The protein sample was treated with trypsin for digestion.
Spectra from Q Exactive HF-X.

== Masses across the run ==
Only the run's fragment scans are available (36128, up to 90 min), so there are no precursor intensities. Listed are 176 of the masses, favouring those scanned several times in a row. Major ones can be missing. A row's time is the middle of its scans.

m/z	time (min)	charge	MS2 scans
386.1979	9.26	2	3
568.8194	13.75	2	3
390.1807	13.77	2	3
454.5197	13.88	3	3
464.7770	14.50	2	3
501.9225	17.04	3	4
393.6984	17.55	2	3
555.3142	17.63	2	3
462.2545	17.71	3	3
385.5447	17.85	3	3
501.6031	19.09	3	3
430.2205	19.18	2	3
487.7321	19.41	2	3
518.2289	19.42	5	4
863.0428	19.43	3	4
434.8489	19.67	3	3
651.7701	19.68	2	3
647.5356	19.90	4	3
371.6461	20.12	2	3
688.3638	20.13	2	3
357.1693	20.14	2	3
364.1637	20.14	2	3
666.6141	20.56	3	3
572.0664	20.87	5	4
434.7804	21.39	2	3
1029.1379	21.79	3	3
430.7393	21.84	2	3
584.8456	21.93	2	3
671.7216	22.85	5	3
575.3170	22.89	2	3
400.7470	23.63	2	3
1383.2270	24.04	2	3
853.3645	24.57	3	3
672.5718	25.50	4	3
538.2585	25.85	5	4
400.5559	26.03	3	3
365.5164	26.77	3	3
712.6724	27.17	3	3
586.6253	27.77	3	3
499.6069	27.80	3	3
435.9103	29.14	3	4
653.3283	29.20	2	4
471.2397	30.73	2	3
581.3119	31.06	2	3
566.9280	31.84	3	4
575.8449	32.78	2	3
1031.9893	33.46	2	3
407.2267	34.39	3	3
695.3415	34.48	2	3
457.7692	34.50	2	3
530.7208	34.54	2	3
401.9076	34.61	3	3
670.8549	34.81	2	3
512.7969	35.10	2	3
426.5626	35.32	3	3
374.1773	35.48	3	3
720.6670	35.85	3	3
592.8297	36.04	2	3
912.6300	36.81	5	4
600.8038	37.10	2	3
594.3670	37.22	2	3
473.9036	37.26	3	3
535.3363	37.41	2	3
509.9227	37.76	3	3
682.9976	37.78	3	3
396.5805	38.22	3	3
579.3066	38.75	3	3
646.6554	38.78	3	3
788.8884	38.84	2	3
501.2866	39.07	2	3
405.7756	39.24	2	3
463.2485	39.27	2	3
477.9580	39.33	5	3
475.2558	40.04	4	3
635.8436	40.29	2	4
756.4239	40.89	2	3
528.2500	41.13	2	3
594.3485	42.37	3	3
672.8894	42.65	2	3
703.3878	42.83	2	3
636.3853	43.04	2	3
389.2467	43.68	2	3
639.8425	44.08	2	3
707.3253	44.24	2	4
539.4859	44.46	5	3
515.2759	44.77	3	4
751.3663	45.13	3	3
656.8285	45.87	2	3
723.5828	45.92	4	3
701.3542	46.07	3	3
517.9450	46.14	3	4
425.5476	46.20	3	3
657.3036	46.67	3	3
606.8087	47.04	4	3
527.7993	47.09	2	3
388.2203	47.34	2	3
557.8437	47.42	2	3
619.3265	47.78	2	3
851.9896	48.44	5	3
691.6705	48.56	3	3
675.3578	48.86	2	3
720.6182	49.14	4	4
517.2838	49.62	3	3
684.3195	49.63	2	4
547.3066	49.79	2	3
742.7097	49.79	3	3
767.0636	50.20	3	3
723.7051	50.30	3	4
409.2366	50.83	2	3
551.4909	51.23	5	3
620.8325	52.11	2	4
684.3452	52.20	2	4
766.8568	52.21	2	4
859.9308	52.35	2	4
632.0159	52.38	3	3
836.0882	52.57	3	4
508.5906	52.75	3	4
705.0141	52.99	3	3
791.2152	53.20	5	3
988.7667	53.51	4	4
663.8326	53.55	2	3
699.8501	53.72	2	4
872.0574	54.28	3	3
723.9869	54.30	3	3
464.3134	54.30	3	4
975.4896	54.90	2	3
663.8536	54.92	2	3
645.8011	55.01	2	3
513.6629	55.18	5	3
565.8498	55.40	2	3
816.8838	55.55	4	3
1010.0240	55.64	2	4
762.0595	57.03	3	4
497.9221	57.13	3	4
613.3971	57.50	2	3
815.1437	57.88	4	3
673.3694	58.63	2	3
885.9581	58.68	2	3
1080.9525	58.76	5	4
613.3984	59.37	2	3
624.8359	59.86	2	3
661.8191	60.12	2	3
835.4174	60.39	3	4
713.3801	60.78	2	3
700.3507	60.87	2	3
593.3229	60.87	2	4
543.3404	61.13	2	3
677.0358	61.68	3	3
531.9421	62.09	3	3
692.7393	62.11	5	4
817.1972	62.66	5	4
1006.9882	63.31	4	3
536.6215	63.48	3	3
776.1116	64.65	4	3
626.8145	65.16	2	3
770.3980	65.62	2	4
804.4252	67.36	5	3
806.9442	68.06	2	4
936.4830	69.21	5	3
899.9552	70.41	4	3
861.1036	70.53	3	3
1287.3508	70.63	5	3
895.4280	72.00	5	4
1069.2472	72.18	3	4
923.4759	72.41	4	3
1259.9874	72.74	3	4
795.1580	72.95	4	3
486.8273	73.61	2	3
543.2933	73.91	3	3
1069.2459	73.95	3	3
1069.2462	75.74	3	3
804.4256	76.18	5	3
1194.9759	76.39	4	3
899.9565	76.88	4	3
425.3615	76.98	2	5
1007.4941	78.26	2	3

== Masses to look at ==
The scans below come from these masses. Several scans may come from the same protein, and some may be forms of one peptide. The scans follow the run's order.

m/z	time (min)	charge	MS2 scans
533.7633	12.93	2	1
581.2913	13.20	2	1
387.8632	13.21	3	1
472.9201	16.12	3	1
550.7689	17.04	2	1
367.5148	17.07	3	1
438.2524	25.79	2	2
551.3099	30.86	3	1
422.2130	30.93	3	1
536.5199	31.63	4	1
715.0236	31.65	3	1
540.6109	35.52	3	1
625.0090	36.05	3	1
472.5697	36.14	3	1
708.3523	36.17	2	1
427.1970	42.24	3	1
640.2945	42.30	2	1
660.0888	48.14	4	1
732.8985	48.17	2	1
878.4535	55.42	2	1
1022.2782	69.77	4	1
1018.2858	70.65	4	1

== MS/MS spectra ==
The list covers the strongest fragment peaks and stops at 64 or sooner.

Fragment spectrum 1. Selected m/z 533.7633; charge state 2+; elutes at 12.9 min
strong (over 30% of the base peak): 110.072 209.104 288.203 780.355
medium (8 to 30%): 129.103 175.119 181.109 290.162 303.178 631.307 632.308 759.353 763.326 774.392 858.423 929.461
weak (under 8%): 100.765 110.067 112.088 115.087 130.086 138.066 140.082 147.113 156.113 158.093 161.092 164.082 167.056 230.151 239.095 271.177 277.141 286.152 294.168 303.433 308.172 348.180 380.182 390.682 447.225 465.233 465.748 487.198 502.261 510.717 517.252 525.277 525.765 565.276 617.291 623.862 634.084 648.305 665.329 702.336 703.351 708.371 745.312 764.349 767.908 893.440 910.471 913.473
Fragment assignments: 175.119 = y1+, 303.178 = y2+, 565.276 = y4+, 702.336 = y5+, 759.353 = y6+, 380.182 = y6++, 858.423 = y7+, 929.461 = y8+, 465.233 = y8++, 209.104 = b2+, 308.172 = b3+, 764.349 = b7+, 158.093 = y1-NH3+, 286.152 = y2-NH3+, 290.162 = b3-H2O+, 631.307 = b6-H2O+, 181.109 = a2+, 110.072 = immonium H, 112.088 = immonium R-NH3
Putative IDs:
#1 HAVGHFDQR (confidence 0.99)

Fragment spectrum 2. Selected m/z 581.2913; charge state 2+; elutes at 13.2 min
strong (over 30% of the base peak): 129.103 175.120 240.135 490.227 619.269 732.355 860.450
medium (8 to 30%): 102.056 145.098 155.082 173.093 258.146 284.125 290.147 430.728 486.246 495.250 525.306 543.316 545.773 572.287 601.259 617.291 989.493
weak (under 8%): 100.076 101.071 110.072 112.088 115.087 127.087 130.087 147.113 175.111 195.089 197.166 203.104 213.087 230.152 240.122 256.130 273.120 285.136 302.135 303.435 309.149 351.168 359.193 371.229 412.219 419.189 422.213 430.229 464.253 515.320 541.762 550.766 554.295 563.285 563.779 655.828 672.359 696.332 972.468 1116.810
Fragment assignments: 175.120 = y1+, 290.147 = y2+, 419.189 = y3+, 490.227 = y4+, 619.269 = y5+, 732.355 = y6+, 860.450 = y7+, 430.728 = y7++, 989.493 = y8+, 495.250 = y8++, 545.773 = y9++, 173.093 = b2+, 302.135 = b3+, 430.229 = b4+, 543.316 = b5+, 672.359 = b6+, 273.120 = y2-NH3+, 601.259 = y5-H2O+, 422.213 = y7-NH3++, 972.468 = y8-NH3+, 486.246 = y8-H2O++, 155.082 = b2-H2O+, 284.125 = b3-H2O+, 412.219 = b4-H2O+, 525.306 = b5-H2O+, 145.098 = a2+, 515.320 = a5+, 572.287 = parent-H2O++, 230.152 = internal EK-CO, 240.135 = internal EK-H2O, 258.146 = internal EK, 359.193 = internal TEK, 371.229 = internal EKL, 102.056 = immonium E, 112.088 = immonium R-NH3
Putative IDs:
#1 ATEKLEAEDR (confidence 0.99)

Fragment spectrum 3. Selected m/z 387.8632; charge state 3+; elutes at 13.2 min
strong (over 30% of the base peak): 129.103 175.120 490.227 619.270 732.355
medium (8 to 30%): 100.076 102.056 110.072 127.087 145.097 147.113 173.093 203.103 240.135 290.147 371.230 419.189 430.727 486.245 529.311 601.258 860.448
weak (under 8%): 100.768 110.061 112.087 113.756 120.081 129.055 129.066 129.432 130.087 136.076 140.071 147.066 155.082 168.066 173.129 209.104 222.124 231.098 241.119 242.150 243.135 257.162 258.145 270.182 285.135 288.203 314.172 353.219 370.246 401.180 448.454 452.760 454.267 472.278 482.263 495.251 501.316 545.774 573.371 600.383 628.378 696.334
Same neutral mass as scan 2, at another charge and at about the same time. Shared peaks include that scan's y3+, y4+, y5+, y6+, y7+, y7++, y8++ and y9++.
Fragment assignments: 175.120 = y1+, 290.147 = y2+, 419.189 = y3+, 490.227 = y4+, 619.270 = y5+, 732.355 = y6+, 860.448 = y7+, 430.727 = y7++, 495.251 = y8++, 545.774 = y9++, 173.093 = b2+, 401.180 = y3-H2O+, 601.258 = y5-H2O+, 486.245 = y8-H2O++, 155.082 = b2-H2O+, 145.097 = a2+, 203.103 = internal TE-CO, 231.098 = internal TE, 240.135 = internal EK-H2O, 243.135 = internal LE, 258.145 = internal EK, 314.172 = internal LEA, 353.219 = internal EKL-H2O, 371.230 = internal EKL, 472.278 = internal TEKL, 102.056 = immonium E, 112.087 = immonium R-NH3
Putative IDs:
#1 ATEKLEAEDR (confidence 0.99)

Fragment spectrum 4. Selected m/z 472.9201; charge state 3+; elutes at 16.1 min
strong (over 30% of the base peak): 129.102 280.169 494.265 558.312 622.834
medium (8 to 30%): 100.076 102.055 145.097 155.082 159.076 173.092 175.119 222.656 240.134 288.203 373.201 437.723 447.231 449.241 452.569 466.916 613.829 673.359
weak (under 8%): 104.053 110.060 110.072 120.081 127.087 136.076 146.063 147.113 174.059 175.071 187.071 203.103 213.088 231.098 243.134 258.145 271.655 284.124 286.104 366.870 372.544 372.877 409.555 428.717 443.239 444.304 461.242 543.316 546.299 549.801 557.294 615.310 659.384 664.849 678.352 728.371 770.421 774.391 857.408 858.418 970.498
Fragment assignments: 147.113 = y1+, 373.201 = y6++, 437.723 = y7++, 494.265 = y8++, 543.316 = b5+, 129.102 = y1-H2O+, 728.371 = y6-NH3+, 857.408 = y7-NH3+, 428.717 = y7-H2O++, 970.498 = y8-NH3+, 466.916 = parent-H2O+++, 102.055 = immonium E
Putative IDs:
#1 QVTTLEAENQRK (confidence 0.90)

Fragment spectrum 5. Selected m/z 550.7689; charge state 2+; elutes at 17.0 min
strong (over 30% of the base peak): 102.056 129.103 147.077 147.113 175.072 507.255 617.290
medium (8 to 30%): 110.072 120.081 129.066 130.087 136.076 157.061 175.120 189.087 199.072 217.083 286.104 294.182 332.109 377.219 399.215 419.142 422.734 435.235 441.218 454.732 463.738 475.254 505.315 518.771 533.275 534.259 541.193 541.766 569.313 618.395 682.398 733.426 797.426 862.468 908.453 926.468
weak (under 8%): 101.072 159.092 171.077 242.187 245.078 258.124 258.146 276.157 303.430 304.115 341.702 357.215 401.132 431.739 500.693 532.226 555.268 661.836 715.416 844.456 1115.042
Fragment assignments: 147.113 = y1+, 294.182 = y2+, 441.218 = y3+, 569.313 = y4+, 682.398 = y5+, 341.702 = y5++, 797.426 = y6+, 399.215 = y6++, 926.468 = y7+, 463.738 = y7++, 507.255 = y8++, 175.072 = b2+, 304.115 = b3+, 419.142 = b4+, 532.226 = b5+, 129.103 = y1-H2O+, 130.087 = y1-NH3+, 377.219 = y3-CH4SO+, 505.315 = y4-CH4SO+, 618.395 = y5-CH4SO+, 733.426 = y6-CH4SO+, 862.468 = y7-CH4SO+, 908.453 = y7-H2O+, 431.739 = y7-CH4SO++, 454.732 = y7-H2O++, 475.254 = y8-CH4SO++, 157.061 = b2-H2O+, 286.104 = b3-H2O+, 401.132 = b4-H2O+, 147.077 = a2+, 518.771 = parent-CH4SO++, 541.766 = parent-H2O++, 189.087 = internal SE-CO, 199.072 = internal SE-H2O, 217.083 = internal SE, 242.187 = internal LK, 245.078 = internal ED, 332.109 = internal SED, 357.215 = internal DLK, 102.056 = immonium E, 120.081 = immonium F
Putative IDs:
#1 SSEDLKM(ox)FK (confidence 0.99)

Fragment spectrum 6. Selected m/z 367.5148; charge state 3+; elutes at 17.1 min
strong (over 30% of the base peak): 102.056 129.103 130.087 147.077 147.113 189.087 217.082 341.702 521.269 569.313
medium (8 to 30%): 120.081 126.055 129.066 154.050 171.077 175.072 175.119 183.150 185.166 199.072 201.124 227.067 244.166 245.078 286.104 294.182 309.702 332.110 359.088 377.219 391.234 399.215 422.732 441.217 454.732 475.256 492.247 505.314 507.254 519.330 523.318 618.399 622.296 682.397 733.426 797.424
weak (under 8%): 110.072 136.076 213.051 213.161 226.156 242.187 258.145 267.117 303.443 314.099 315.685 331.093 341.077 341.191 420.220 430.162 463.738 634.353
The same neutral mass as scan 5, at another charge and at about the same time. Shared peaks include scan 5's y3+, y4+, y5+, y5++, y6+, y6++, y7++ and y8++.
Fragment assignments: 147.113 = y1+, 294.182 = y2+, 441.217 = y3+, 569.313 = y4+, 682.397 = y5+, 341.702 = y5++, 797.424 = y6+, 399.215 = y6++, 463.738 = y7++, 507.254 = y8++, 175.072 = b2+, 129.103 = y1-H2O+, 130.087 = y1-NH3+, 377.219 = y3-CH4SO+, 505.314 = y4-CH4SO+, 618.399 = y5-CH4SO+, 309.702 = y5-CH4SO++, 733.426 = y6-CH4SO+, 454.732 = y7-H2O++, 475.256 = y8-CH4SO++, 286.104 = b3-H2O+, 147.077 = a2+, 314.099 = internal SED-H2O, 332.110 = internal SED, 102.056 = immonium E, 120.081 = immonium F
Putative IDs:
#1 SSEDLKM(ox)FK (confidence 0.99)

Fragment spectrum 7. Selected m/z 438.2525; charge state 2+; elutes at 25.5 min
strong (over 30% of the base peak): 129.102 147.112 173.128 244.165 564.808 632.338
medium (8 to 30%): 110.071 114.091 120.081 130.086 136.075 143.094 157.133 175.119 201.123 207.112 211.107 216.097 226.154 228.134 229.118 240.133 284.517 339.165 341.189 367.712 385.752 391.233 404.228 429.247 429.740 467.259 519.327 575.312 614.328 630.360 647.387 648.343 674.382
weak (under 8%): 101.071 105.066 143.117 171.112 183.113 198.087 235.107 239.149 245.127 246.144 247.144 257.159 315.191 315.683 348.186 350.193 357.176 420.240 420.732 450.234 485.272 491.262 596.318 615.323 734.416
Fragment assignments: 147.112 = y1+, 244.165 = y2+, 391.233 = y3+, 647.387 = y5+, 229.118 = b2+, 485.272 = b4+, 632.338 = b5+, 129.102 = y1-H2O+, 130.086 = y1-NH3+, 226.154 = y2-H2O+, 630.360 = y5-NH3+, 315.683 = y5-NH3++, 211.107 = b2-H2O+, 467.259 = b4-H2O+, 614.328 = b5-H2O+, 201.123 = a2+, 429.247 = parent-H2O++, 429.740 = parent-NH3++, 404.228 = internal KQF, 101.071 = immonium Q, 120.081 = immonium F
Putative IDs:
#1 DIKQFPK (confidence 0.90)

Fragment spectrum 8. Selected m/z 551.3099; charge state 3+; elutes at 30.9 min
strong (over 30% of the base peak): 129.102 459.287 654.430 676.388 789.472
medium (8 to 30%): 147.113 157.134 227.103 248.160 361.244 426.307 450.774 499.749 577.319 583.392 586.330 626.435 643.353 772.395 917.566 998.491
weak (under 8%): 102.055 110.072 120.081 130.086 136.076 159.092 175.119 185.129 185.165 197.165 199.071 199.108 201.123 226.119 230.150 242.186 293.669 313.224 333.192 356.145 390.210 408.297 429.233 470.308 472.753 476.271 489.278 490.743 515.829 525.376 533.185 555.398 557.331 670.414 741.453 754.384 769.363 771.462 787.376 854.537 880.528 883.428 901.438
Fragment assignments: 175.119 = y1+, 390.210 = y3+, 489.278 = y4+, 586.330 = y5+, 293.669 = y5++, 643.353 = y6+, 772.395 = y7+, 901.438 = y8+, 998.491 = y9+, 499.749 = y9++, 470.308 = b4+, 583.392 = b5+, 654.430 = b6+, 880.528 = b8+, 754.384 = y7-H2O+, 883.428 = y8-H2O+, 490.743 = y9-H2O++, 555.398 = a5+, 626.435 = a6+, 356.145 = internal PEE, 102.055 = immonium E
Putative IDs:
#1 RSLLLAPEEGPVSQR (confidence 0.99)

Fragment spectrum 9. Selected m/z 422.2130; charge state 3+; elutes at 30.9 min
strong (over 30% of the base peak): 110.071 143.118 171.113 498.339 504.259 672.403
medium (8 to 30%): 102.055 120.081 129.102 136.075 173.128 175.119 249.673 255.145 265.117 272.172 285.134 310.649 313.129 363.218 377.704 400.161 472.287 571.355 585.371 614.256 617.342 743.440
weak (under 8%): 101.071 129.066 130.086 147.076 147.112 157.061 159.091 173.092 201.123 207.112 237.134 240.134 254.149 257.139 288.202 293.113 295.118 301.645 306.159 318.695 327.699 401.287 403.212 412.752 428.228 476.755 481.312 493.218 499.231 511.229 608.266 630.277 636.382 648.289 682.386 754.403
Fragment assignments: 175.119 = y1+, 272.172 = y2+, 403.212 = y3+, 504.259 = y4+, 617.342 = y5+, 754.403 = y6+, 377.704 = y6++, 428.228 = y7++, 476.755 = y8++, 313.129 = b2+, 511.229 = b4+, 648.289 = b5+, 255.145 = y2-NH3+, 295.118 = b2-H2O+, 493.218 = b4-H2O+, 630.277 = b5-H2O+, 285.134 = a2+, 110.071 = immonium H, 120.081 = immonium F
Putative IDs:
#1 (fo)-FHPTHLTMPR (confidence 0.80)

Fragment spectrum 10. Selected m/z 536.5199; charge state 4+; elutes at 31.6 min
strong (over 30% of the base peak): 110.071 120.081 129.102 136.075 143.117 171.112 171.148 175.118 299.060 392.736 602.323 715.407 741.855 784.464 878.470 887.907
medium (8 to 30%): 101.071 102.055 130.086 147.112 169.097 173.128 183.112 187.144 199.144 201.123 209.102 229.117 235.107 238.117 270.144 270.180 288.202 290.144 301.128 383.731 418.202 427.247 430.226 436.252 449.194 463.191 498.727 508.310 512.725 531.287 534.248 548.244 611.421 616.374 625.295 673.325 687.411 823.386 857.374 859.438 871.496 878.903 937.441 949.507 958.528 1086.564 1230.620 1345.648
Fragment assignments: 175.118 = y1+, 290.144 = y2+, 418.202 = y3+, 531.287 = y4+, 602.323 = y5+, 715.407 = y6+, 878.470 = y7+, 949.507 = y8+, 1086.564 = y9+, 1230.620 = y11+, 1345.648 = y12+, 673.325 = y12++, 741.855 = y13++, 823.386 = y14++, 887.907 = y15++, 937.441 = y16++, 625.295 = y16+++, 171.112 = b2+, 270.180 = b3+, 878.903 = y15-H2O++, 143.117 = a2+, 171.148 = internal VV-CO, 199.144 = internal VV, 201.123 = internal VE-CO, 209.102 = internal HA, 229.117 = internal VE, 235.107 = internal AY, 301.128 = internal YH, 101.071 = immonium Q, 102.055 = immonium E, 110.071 = immonium H, 136.075 = immonium Y
Putative IDs:
#1 VAVVEYHDGSHAYLALQDR (confidence 0.99)

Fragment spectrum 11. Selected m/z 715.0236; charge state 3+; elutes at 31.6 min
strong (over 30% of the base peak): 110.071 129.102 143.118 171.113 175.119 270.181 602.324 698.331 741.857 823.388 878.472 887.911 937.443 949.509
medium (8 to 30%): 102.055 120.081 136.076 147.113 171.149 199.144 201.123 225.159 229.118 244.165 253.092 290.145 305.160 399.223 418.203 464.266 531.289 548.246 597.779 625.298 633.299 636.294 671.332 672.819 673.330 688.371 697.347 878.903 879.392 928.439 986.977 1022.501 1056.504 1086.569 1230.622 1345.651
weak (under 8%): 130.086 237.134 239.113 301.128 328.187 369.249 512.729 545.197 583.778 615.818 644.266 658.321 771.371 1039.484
The same neutral mass as scan 10, in a different charge state and at about the same time. The peaks in common include scan 10's y11+, y12+, y12++, y13++, y14++, y15++, y16++ and y16+++.
Fragment assignments: 175.119 = y1+, 290.145 = y2+, 418.203 = y3+, 531.289 = y4+, 602.324 = y5+, 878.472 = y7+, 949.509 = y8+, 1086.569 = y9+, 1230.622 = y11+, 615.818 = y11++, 1345.651 = y12+, 673.330 = y12++, 741.857 = y13++, 823.388 = y14++, 887.911 = y15++, 937.443 = y16++, 625.298 = y16+++, 986.977 = y17++, 658.321 = y17+++, 1022.501 = y18++, 171.113 = b2+, 270.181 = b3+, 369.249 = b4+, 597.779 = b11++, 633.299 = b12++, 771.371 = b14++, 878.903 = y15-H2O++, 879.392 = y15-NH3++, 928.439 = y16-H2O++, 1039.484 = b10-H2O+, 143.118 = a2+, 171.149 = internal VV-CO, 199.144 = internal VV, 201.123 = internal VE-CO, 229.118 = internal VE, 253.092 = internal HD, 301.128 = internal YH, 328.187 = internal VVE, 399.223 = internal AVVE, 545.197 = internal EYHD, 102.055 = immonium E, 110.071 = immonium H, 136.076 = immonium Y
Putative IDs:
#1 VAVVEYHDGSHAYLALQDR (confidence 0.99)

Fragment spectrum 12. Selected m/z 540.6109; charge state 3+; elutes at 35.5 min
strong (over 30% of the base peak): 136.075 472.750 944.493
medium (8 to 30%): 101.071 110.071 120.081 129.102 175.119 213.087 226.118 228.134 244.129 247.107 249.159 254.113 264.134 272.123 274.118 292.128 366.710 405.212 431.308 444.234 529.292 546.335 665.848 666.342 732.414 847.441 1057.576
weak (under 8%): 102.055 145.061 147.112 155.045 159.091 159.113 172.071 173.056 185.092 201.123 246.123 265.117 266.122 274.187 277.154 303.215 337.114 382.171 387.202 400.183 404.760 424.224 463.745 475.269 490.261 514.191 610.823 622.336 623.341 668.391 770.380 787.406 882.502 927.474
Fragment assignments: 175.119 = y1+, 303.215 = y2+, 431.308 = y3+, 546.335 = y4+, 732.414 = y5+, 366.710 = y5++, 847.441 = y6+, 424.224 = y6++, 944.493 = y7+, 472.750 = y7++, 1057.576 = y8+, 529.292 = y8++, 610.823 = y9++, 173.056 = b2+, 272.123 = b3+, 400.183 = b4+, 927.474 = y7-NH3+, 463.745 = y7-H2O++, 665.848 = y10-H2O++, 666.342 = y10-NH3++, 155.045 = b2-H2O+, 254.113 = b3-H2O+, 382.171 = b4-H2O+, 145.061 = a2+, 244.129 = a3+, 185.092 = internal PD-CO, 213.087 = internal PD, 228.134 = internal VQ, 249.159 = internal YL-CO, 264.134 = internal QY-CO, 277.154 = internal YL, 292.128 = internal QY, 405.212 = internal QYL, 514.191 = internal PDWD, 770.380 = internal PDWDKK, 101.071 = immonium Q, 136.075 = immonium Y, 159.091 = immonium W
Putative IDs:
#1 (fo)-GSVQYLPDWDKKR (confidence 0.70)
#2 GS(fo)VQYLPDWDKKR (confidence 0.15)

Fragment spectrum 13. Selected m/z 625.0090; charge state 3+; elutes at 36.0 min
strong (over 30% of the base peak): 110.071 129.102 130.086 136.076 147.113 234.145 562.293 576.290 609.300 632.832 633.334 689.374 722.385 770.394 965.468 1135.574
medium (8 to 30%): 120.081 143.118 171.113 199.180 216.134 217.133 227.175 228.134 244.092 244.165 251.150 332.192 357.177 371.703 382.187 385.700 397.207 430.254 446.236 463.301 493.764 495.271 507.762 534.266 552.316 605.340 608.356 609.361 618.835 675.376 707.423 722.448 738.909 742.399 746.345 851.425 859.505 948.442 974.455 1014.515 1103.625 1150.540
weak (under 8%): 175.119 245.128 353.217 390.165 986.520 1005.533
Fragment assignments: 147.113 = y1+, 234.145 = y2+, 397.207 = y3+, 609.361 = y5+, 722.448 = y6+, 859.505 = y7+, 430.254 = y7++, 1103.625 = y9+, 552.316 = y9++, 534.266 = b4+, 633.334 = b5+, 770.394 = b6+, 385.700 = b6++, 1014.515 = b8+, 507.762 = b8++, 576.290 = b9++, 632.832 = b10++, 689.374 = b11++, 738.909 = b12++, 129.102 = y1-H2O+, 130.086 = y1-NH3+, 216.134 = y2-H2O+, 495.271 = y8-NH3++, 605.340 = a5+, 742.399 = a6+, 986.520 = a8+, 199.180 = internal LL-CO, 217.133 = internal PF-CO, 227.175 = internal LL, 245.128 = internal PF, 251.150 = internal HL, 382.187 = internal HPF, 463.301 = internal HLLV, 608.356 = internal PFHLL, 707.423 = internal PFHLLV, 110.071 = immonium H, 120.081 = immonium F, 136.076 = immonium Y
Putative IDs:
#1 DRVYVHPFHLLVYSK (confidence 0.99)

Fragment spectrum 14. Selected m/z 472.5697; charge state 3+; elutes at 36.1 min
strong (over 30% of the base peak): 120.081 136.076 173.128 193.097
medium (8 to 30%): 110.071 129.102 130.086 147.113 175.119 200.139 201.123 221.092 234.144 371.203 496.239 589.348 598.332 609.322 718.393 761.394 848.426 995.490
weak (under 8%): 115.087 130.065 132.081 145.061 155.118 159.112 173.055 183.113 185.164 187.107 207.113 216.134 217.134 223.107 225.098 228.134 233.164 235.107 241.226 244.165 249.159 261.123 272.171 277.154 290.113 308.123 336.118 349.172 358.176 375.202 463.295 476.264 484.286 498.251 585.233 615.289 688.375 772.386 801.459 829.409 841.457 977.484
Fragment assignments: 147.113 = y1+, 234.144 = y2+, 371.203 = y3+, 484.286 = y4+, 598.332 = y5+, 761.394 = y6+, 848.426 = y7+, 995.490 = y8+, 498.251 = y8++, 221.092 = b2+, 308.123 = b3+, 129.102 = y1-H2O+, 130.086 = y1-NH3+, 216.134 = y2-H2O+, 977.484 = y8-H2O+, 290.113 = b3-H2O+, 193.097 = a2+, 173.128 = internal SL-CO, 183.113 = internal SL-H2O, 200.139 = internal NI-CO, 201.123 = internal SL, 207.113 = internal FS-CO, 225.098 = internal HS, 228.134 = internal NI, 235.107 = internal FS, 110.071 = immonium H, 120.081 = immonium F, 136.076 = immonium Y
Putative IDs:
#1 GYSLFSYNIHSK (confidence 0.99)

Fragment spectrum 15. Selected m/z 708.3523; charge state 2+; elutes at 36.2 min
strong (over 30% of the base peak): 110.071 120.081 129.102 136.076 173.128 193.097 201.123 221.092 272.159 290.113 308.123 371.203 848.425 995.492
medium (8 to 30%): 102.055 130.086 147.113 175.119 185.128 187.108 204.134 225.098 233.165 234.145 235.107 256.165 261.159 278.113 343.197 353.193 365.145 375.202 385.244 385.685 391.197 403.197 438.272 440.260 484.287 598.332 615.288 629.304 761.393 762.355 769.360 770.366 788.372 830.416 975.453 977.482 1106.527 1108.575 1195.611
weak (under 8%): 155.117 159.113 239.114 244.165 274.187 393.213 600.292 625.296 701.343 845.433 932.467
The same neutral mass as scan 14, in a different charge state and at about the same time. Recurring here: that scan's y1+, y2+, y3+, y4+, y5+, y6+, y7+ and y8+.
Fragment assignments: 147.113 = y1+, 234.145 = y2+, 371.203 = y3+, 484.287 = y4+, 598.332 = y5+, 761.393 = y6+, 848.425 = y7+, 995.492 = y8+, 1108.575 = y9+, 1195.611 = y10+, 221.092 = b2+, 308.123 = b3+, 129.102 = y1-H2O+, 130.086 = y1-NH3+, 353.193 = y3-H2O+, 830.416 = y7-H2O+, 977.482 = y8-H2O+, 290.113 = b3-H2O+, 403.197 = b4-H2O+, 193.097 = a2+, 173.128 = internal SL-CO, 201.123 = internal SL, 225.098 = internal HS, 233.165 = internal LF-CO, 235.107 = internal FS, 261.159 = internal LF, 278.113 = internal YN, 365.145 = internal SYN, 391.197 = internal YNI, 110.071 = immonium H, 120.081 = immonium F, 136.076 = immonium Y
Putative IDs:
#1 GYSLFSYNIHSK (confidence 0.99)

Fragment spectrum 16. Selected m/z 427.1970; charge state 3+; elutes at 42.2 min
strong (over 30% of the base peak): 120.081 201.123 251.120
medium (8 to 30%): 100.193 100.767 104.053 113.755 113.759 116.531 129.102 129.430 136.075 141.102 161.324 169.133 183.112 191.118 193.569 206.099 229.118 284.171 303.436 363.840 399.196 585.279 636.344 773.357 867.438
Fragment assignments: 284.171 = y2+, 399.196 = y3+, 585.279 = y4+, 773.357 = y6+, 229.118 = b2+, 129.102 = y1-H2O+, 201.123 = a2+, 104.053 = immonium M, 120.081 = immonium F
Putative IDs:
#1 DLMFSTWDHK (confidence 0.99)

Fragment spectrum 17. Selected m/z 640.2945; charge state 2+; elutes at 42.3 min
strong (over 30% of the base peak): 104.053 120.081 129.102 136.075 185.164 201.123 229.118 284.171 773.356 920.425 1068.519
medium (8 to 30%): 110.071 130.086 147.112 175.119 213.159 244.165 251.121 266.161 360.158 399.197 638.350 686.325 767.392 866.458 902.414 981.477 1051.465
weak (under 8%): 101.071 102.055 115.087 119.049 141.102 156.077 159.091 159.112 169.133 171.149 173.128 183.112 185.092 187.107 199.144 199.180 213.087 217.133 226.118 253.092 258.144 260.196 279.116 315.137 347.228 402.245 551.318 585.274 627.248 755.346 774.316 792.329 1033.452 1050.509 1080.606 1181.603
The same neutral mass as scan 16, in a different charge state and at about the same time. The peaks in common include that scan's b2+, y2+, y3+, y4+ and y6+.
Fragment assignments: 147.112 = y1+, 284.171 = y2+, 399.197 = y3+, 585.274 = y4+, 686.325 = y5+, 773.356 = y6+, 920.425 = y7+, 1051.465 = y8+, 229.118 = b2+, 360.158 = b3+, 129.102 = y1-H2O+, 130.086 = y1-NH3+, 266.161 = y2-H2O+, 755.346 = y6-H2O+, 902.414 = y7-H2O+, 1033.452 = y8-H2O+, 201.123 = a2+, 251.121 = internal MF-CO, 253.092 = internal DH, 279.116 = internal MF, 104.053 = immonium M, 110.071 = immonium H, 120.081 = immonium F, 159.091 = immonium W
Putative IDs:
#1 DLMFSTWDHK (confidence 0.99)
Probably co-isolated: VLSDVESGFSLK, 2+, precursor 640.84. Ions: 213.159 = b2+, 260.196 = y2+, 347.228 = y3+, 551.318 = y5+, 638.350 = y6+, 767.392 = y7+, 866.458 = y8+, 1068.519 = y10+, 1181.603 = y11+

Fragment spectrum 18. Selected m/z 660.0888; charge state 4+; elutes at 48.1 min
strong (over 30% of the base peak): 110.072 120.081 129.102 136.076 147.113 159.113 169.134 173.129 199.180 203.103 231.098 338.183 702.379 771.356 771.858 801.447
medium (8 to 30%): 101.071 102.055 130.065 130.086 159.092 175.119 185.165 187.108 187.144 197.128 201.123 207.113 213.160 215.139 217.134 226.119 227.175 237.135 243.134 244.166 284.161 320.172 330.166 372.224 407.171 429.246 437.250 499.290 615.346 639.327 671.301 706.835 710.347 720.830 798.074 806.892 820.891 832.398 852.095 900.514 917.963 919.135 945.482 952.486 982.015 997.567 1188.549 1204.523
Fragment assignments: 147.113 = y1+, 372.224 = y3+, 429.246 = y4+, 615.346 = y5+, 702.379 = y6+, 801.447 = y7+, 900.514 = y8+, 997.567 = y9+, 499.290 = y9++, 201.123 = b2+, 338.183 = b3+, 437.250 = b4+, 771.356 = b14++, 820.891 = b15++, 129.102 = y1-H2O+, 130.086 = y1-NH3+, 320.172 = b3-H2O+, 173.129 = a2+, 159.113 = internal VS-CO, 169.134 = internal VP-CO, 185.165 = internal VL-CO, 187.108 = internal VS, 197.128 = internal VP, 213.160 = internal VL, 226.119 = internal PQ, 237.135 = internal HV, 330.166 = internal LDT, 101.071 = immonium Q, 110.072 = immonium H, 120.081 = immonium F, 771.858 = b14++ iso1
Putative IDs:
#1 SLHVLDTFDGHFDGVPVVSK(cm)GPQK (confidence 0.75)

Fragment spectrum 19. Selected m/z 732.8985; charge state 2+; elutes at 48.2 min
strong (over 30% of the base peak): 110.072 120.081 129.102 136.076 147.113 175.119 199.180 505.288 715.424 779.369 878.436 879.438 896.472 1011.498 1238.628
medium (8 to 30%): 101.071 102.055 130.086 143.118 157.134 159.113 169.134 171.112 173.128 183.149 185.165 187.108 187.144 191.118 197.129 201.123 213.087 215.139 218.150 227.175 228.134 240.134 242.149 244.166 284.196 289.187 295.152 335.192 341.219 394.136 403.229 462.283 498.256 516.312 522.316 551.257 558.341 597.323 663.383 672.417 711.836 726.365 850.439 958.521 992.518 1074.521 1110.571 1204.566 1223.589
Fragment assignments: 147.113 = y1+, 335.192 = y3+, 498.256 = y4+, 597.323 = y5+, 726.365 = y6+, 896.472 = y8+, 1011.498 = y9+, 1110.571 = y10+, 1238.628 = y12+, 227.175 = b2+, 284.196 = b3+, 129.102 = y1-H2O+, 130.086 = y1-NH3+, 879.438 = y8-NH3+, 199.180 = a2+, 228.134 = internal GAV, 242.149 = internal LGA, 341.219 = internal LGAV, 102.055 = immonium E, 136.076 = immonium Y
Putative IDs:
#1 LLGAVDGIEVYSTK (confidence 0.99)

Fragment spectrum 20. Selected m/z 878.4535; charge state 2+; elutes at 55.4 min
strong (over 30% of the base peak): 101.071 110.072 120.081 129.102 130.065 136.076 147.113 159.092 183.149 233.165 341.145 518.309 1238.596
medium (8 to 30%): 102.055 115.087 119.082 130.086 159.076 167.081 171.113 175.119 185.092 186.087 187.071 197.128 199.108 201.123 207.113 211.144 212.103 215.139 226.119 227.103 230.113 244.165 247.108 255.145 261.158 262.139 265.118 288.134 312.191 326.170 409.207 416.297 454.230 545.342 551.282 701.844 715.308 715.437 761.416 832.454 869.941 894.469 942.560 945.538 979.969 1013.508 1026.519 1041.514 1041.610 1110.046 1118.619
Fragment assignments: 175.119 = y1+, 518.309 = y4+, 1026.519 = b9+, 1238.596 = b11+, 255.145 = y2-NH3+, 869.941 = parent-NH3++, 102.055 = immonium E, 120.081 = immonium F, 159.092 = immonium W
Putative IDs:
#1 RAPEFAAPWPDFVPR (confidence 0.90)

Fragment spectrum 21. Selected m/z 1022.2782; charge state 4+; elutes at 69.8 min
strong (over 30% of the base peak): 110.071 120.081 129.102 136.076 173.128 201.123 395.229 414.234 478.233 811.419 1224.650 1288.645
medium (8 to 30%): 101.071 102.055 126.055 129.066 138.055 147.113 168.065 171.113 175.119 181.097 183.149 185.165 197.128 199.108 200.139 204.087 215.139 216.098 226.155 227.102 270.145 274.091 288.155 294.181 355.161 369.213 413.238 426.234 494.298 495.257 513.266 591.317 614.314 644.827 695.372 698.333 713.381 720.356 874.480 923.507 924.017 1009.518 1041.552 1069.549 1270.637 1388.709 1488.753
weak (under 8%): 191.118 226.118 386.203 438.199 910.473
Fragment assignments: 147.113 = y1+, 478.233 = y4+, 591.317 = y5+, 720.356 = y6+, 1288.645 = y11+, 644.827 = y11++, 1488.753 = y13+, 201.123 = b2+, 288.155 = b3+, 129.102 = y1-H2O+, 414.234 = y4-CH4SO+, 1224.650 = y11-CH4SO+, 270.145 = b3-H2O+, 369.213 = b4-H2O+, 426.234 = b5-H2O+, 513.266 = b6-H2O+, 614.314 = b7-H2O+, 713.381 = b8-H2O+, 173.128 = a2+, 355.161 = internal PEQ, 386.203 = internal NTVA, 413.238 = internal PTIT, 698.333 = internal PEQTLE, 101.071 = immonium Q, 102.055 = immonium E
Putative IDs:
#1 SISVGSTVLDLNTVASNIADSELPTITVPEQTLEIPSM(ox)K (confidence 0.60)

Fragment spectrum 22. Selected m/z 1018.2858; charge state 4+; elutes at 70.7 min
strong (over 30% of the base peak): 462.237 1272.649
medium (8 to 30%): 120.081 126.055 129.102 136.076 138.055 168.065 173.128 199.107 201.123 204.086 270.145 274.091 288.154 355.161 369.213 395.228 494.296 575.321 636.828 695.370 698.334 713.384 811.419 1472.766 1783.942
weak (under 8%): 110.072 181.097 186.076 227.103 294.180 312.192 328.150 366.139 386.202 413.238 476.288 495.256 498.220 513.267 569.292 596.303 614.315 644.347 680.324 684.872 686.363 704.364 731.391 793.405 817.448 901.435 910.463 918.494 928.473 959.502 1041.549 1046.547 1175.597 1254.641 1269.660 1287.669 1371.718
Fragment assignments: 462.237 = y4+, 575.321 = y5+, 704.364 = y6+, 817.448 = y7+, 918.494 = y8+, 1046.547 = y9+, 1175.597 = y10+, 1272.649 = y11+, 636.828 = y11++, 1371.718 = y12+, 686.363 = y12++, 1472.766 = y13+, 1783.942 = y16+, 201.123 = b2+, 288.154 = b3+, 731.391 = b8+, 959.502 = b10+, 1287.669 = b13+, 129.102 = y1-H2O+, 1254.641 = y11-H2O+, 270.145 = b3-H2O+, 369.213 = b4-H2O+, 513.267 = b6-H2O+, 614.315 = b7-H2O+, 713.384 = b8-H2O+, 1269.660 = b13-H2O+, 173.128 = a2+, 181.097 = internal PT-H2O, 199.107 = internal PT, 227.103 = internal PE, 294.180 = internal LPT-H2O, 312.192 = internal LPT, 355.161 = internal PEQ, 386.202 = internal NTVA, 413.238 = internal PTIT, 569.292 = internal PEQTL, 698.334 = internal PEQTLE
Putative IDs:
#1 SISVGSTVLDLNTVASNIADSELPTITVPEQTLEIPSMK (confidence 0.90)

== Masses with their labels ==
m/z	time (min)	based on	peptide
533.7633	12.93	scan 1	HAVGHFDQR
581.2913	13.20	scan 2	ATEKLEAEDR
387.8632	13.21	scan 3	ATEKLEAEDR
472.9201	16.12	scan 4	QVTTLEAENQRK
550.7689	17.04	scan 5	SSEDLKM(ox)FK
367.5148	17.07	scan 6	SSEDLKM(ox)FK
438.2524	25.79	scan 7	DIKQFPK
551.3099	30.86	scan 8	RSLLLAPEEGPVSQR
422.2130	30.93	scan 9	(fo)-FHPTHLTMPR (uncertain)
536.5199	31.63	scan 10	VAVVEYHDGSHAYLALQDR
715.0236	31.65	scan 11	VAVVEYHDGSHAYLALQDR
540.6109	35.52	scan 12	(fo)-GSVQYLPDWDKKR (site uncertain)
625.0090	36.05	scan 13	DRVYVHPFHLLVYSK
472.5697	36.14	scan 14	GYSLFSYNIHSK
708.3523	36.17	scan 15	GYSLFSYNIHSK
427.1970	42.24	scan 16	DLMFSTWDHK
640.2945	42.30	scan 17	DLMFSTWDHK
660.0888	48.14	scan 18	SLHVLDTFDGHFDGVPVVSK(cm)GPQK (uncertain)
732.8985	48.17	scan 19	LLGAVDGIEVYSTK
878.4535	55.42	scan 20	RAPEFAAPWPDFVPR
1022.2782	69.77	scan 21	SISVGSTVLDLNTVASNIADSELPTITVPEQTLEIPSM(ox)K (uncertain)
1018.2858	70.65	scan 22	SISVGSTVLDLNTVASNIADSELPTITVPEQTLEIPSMK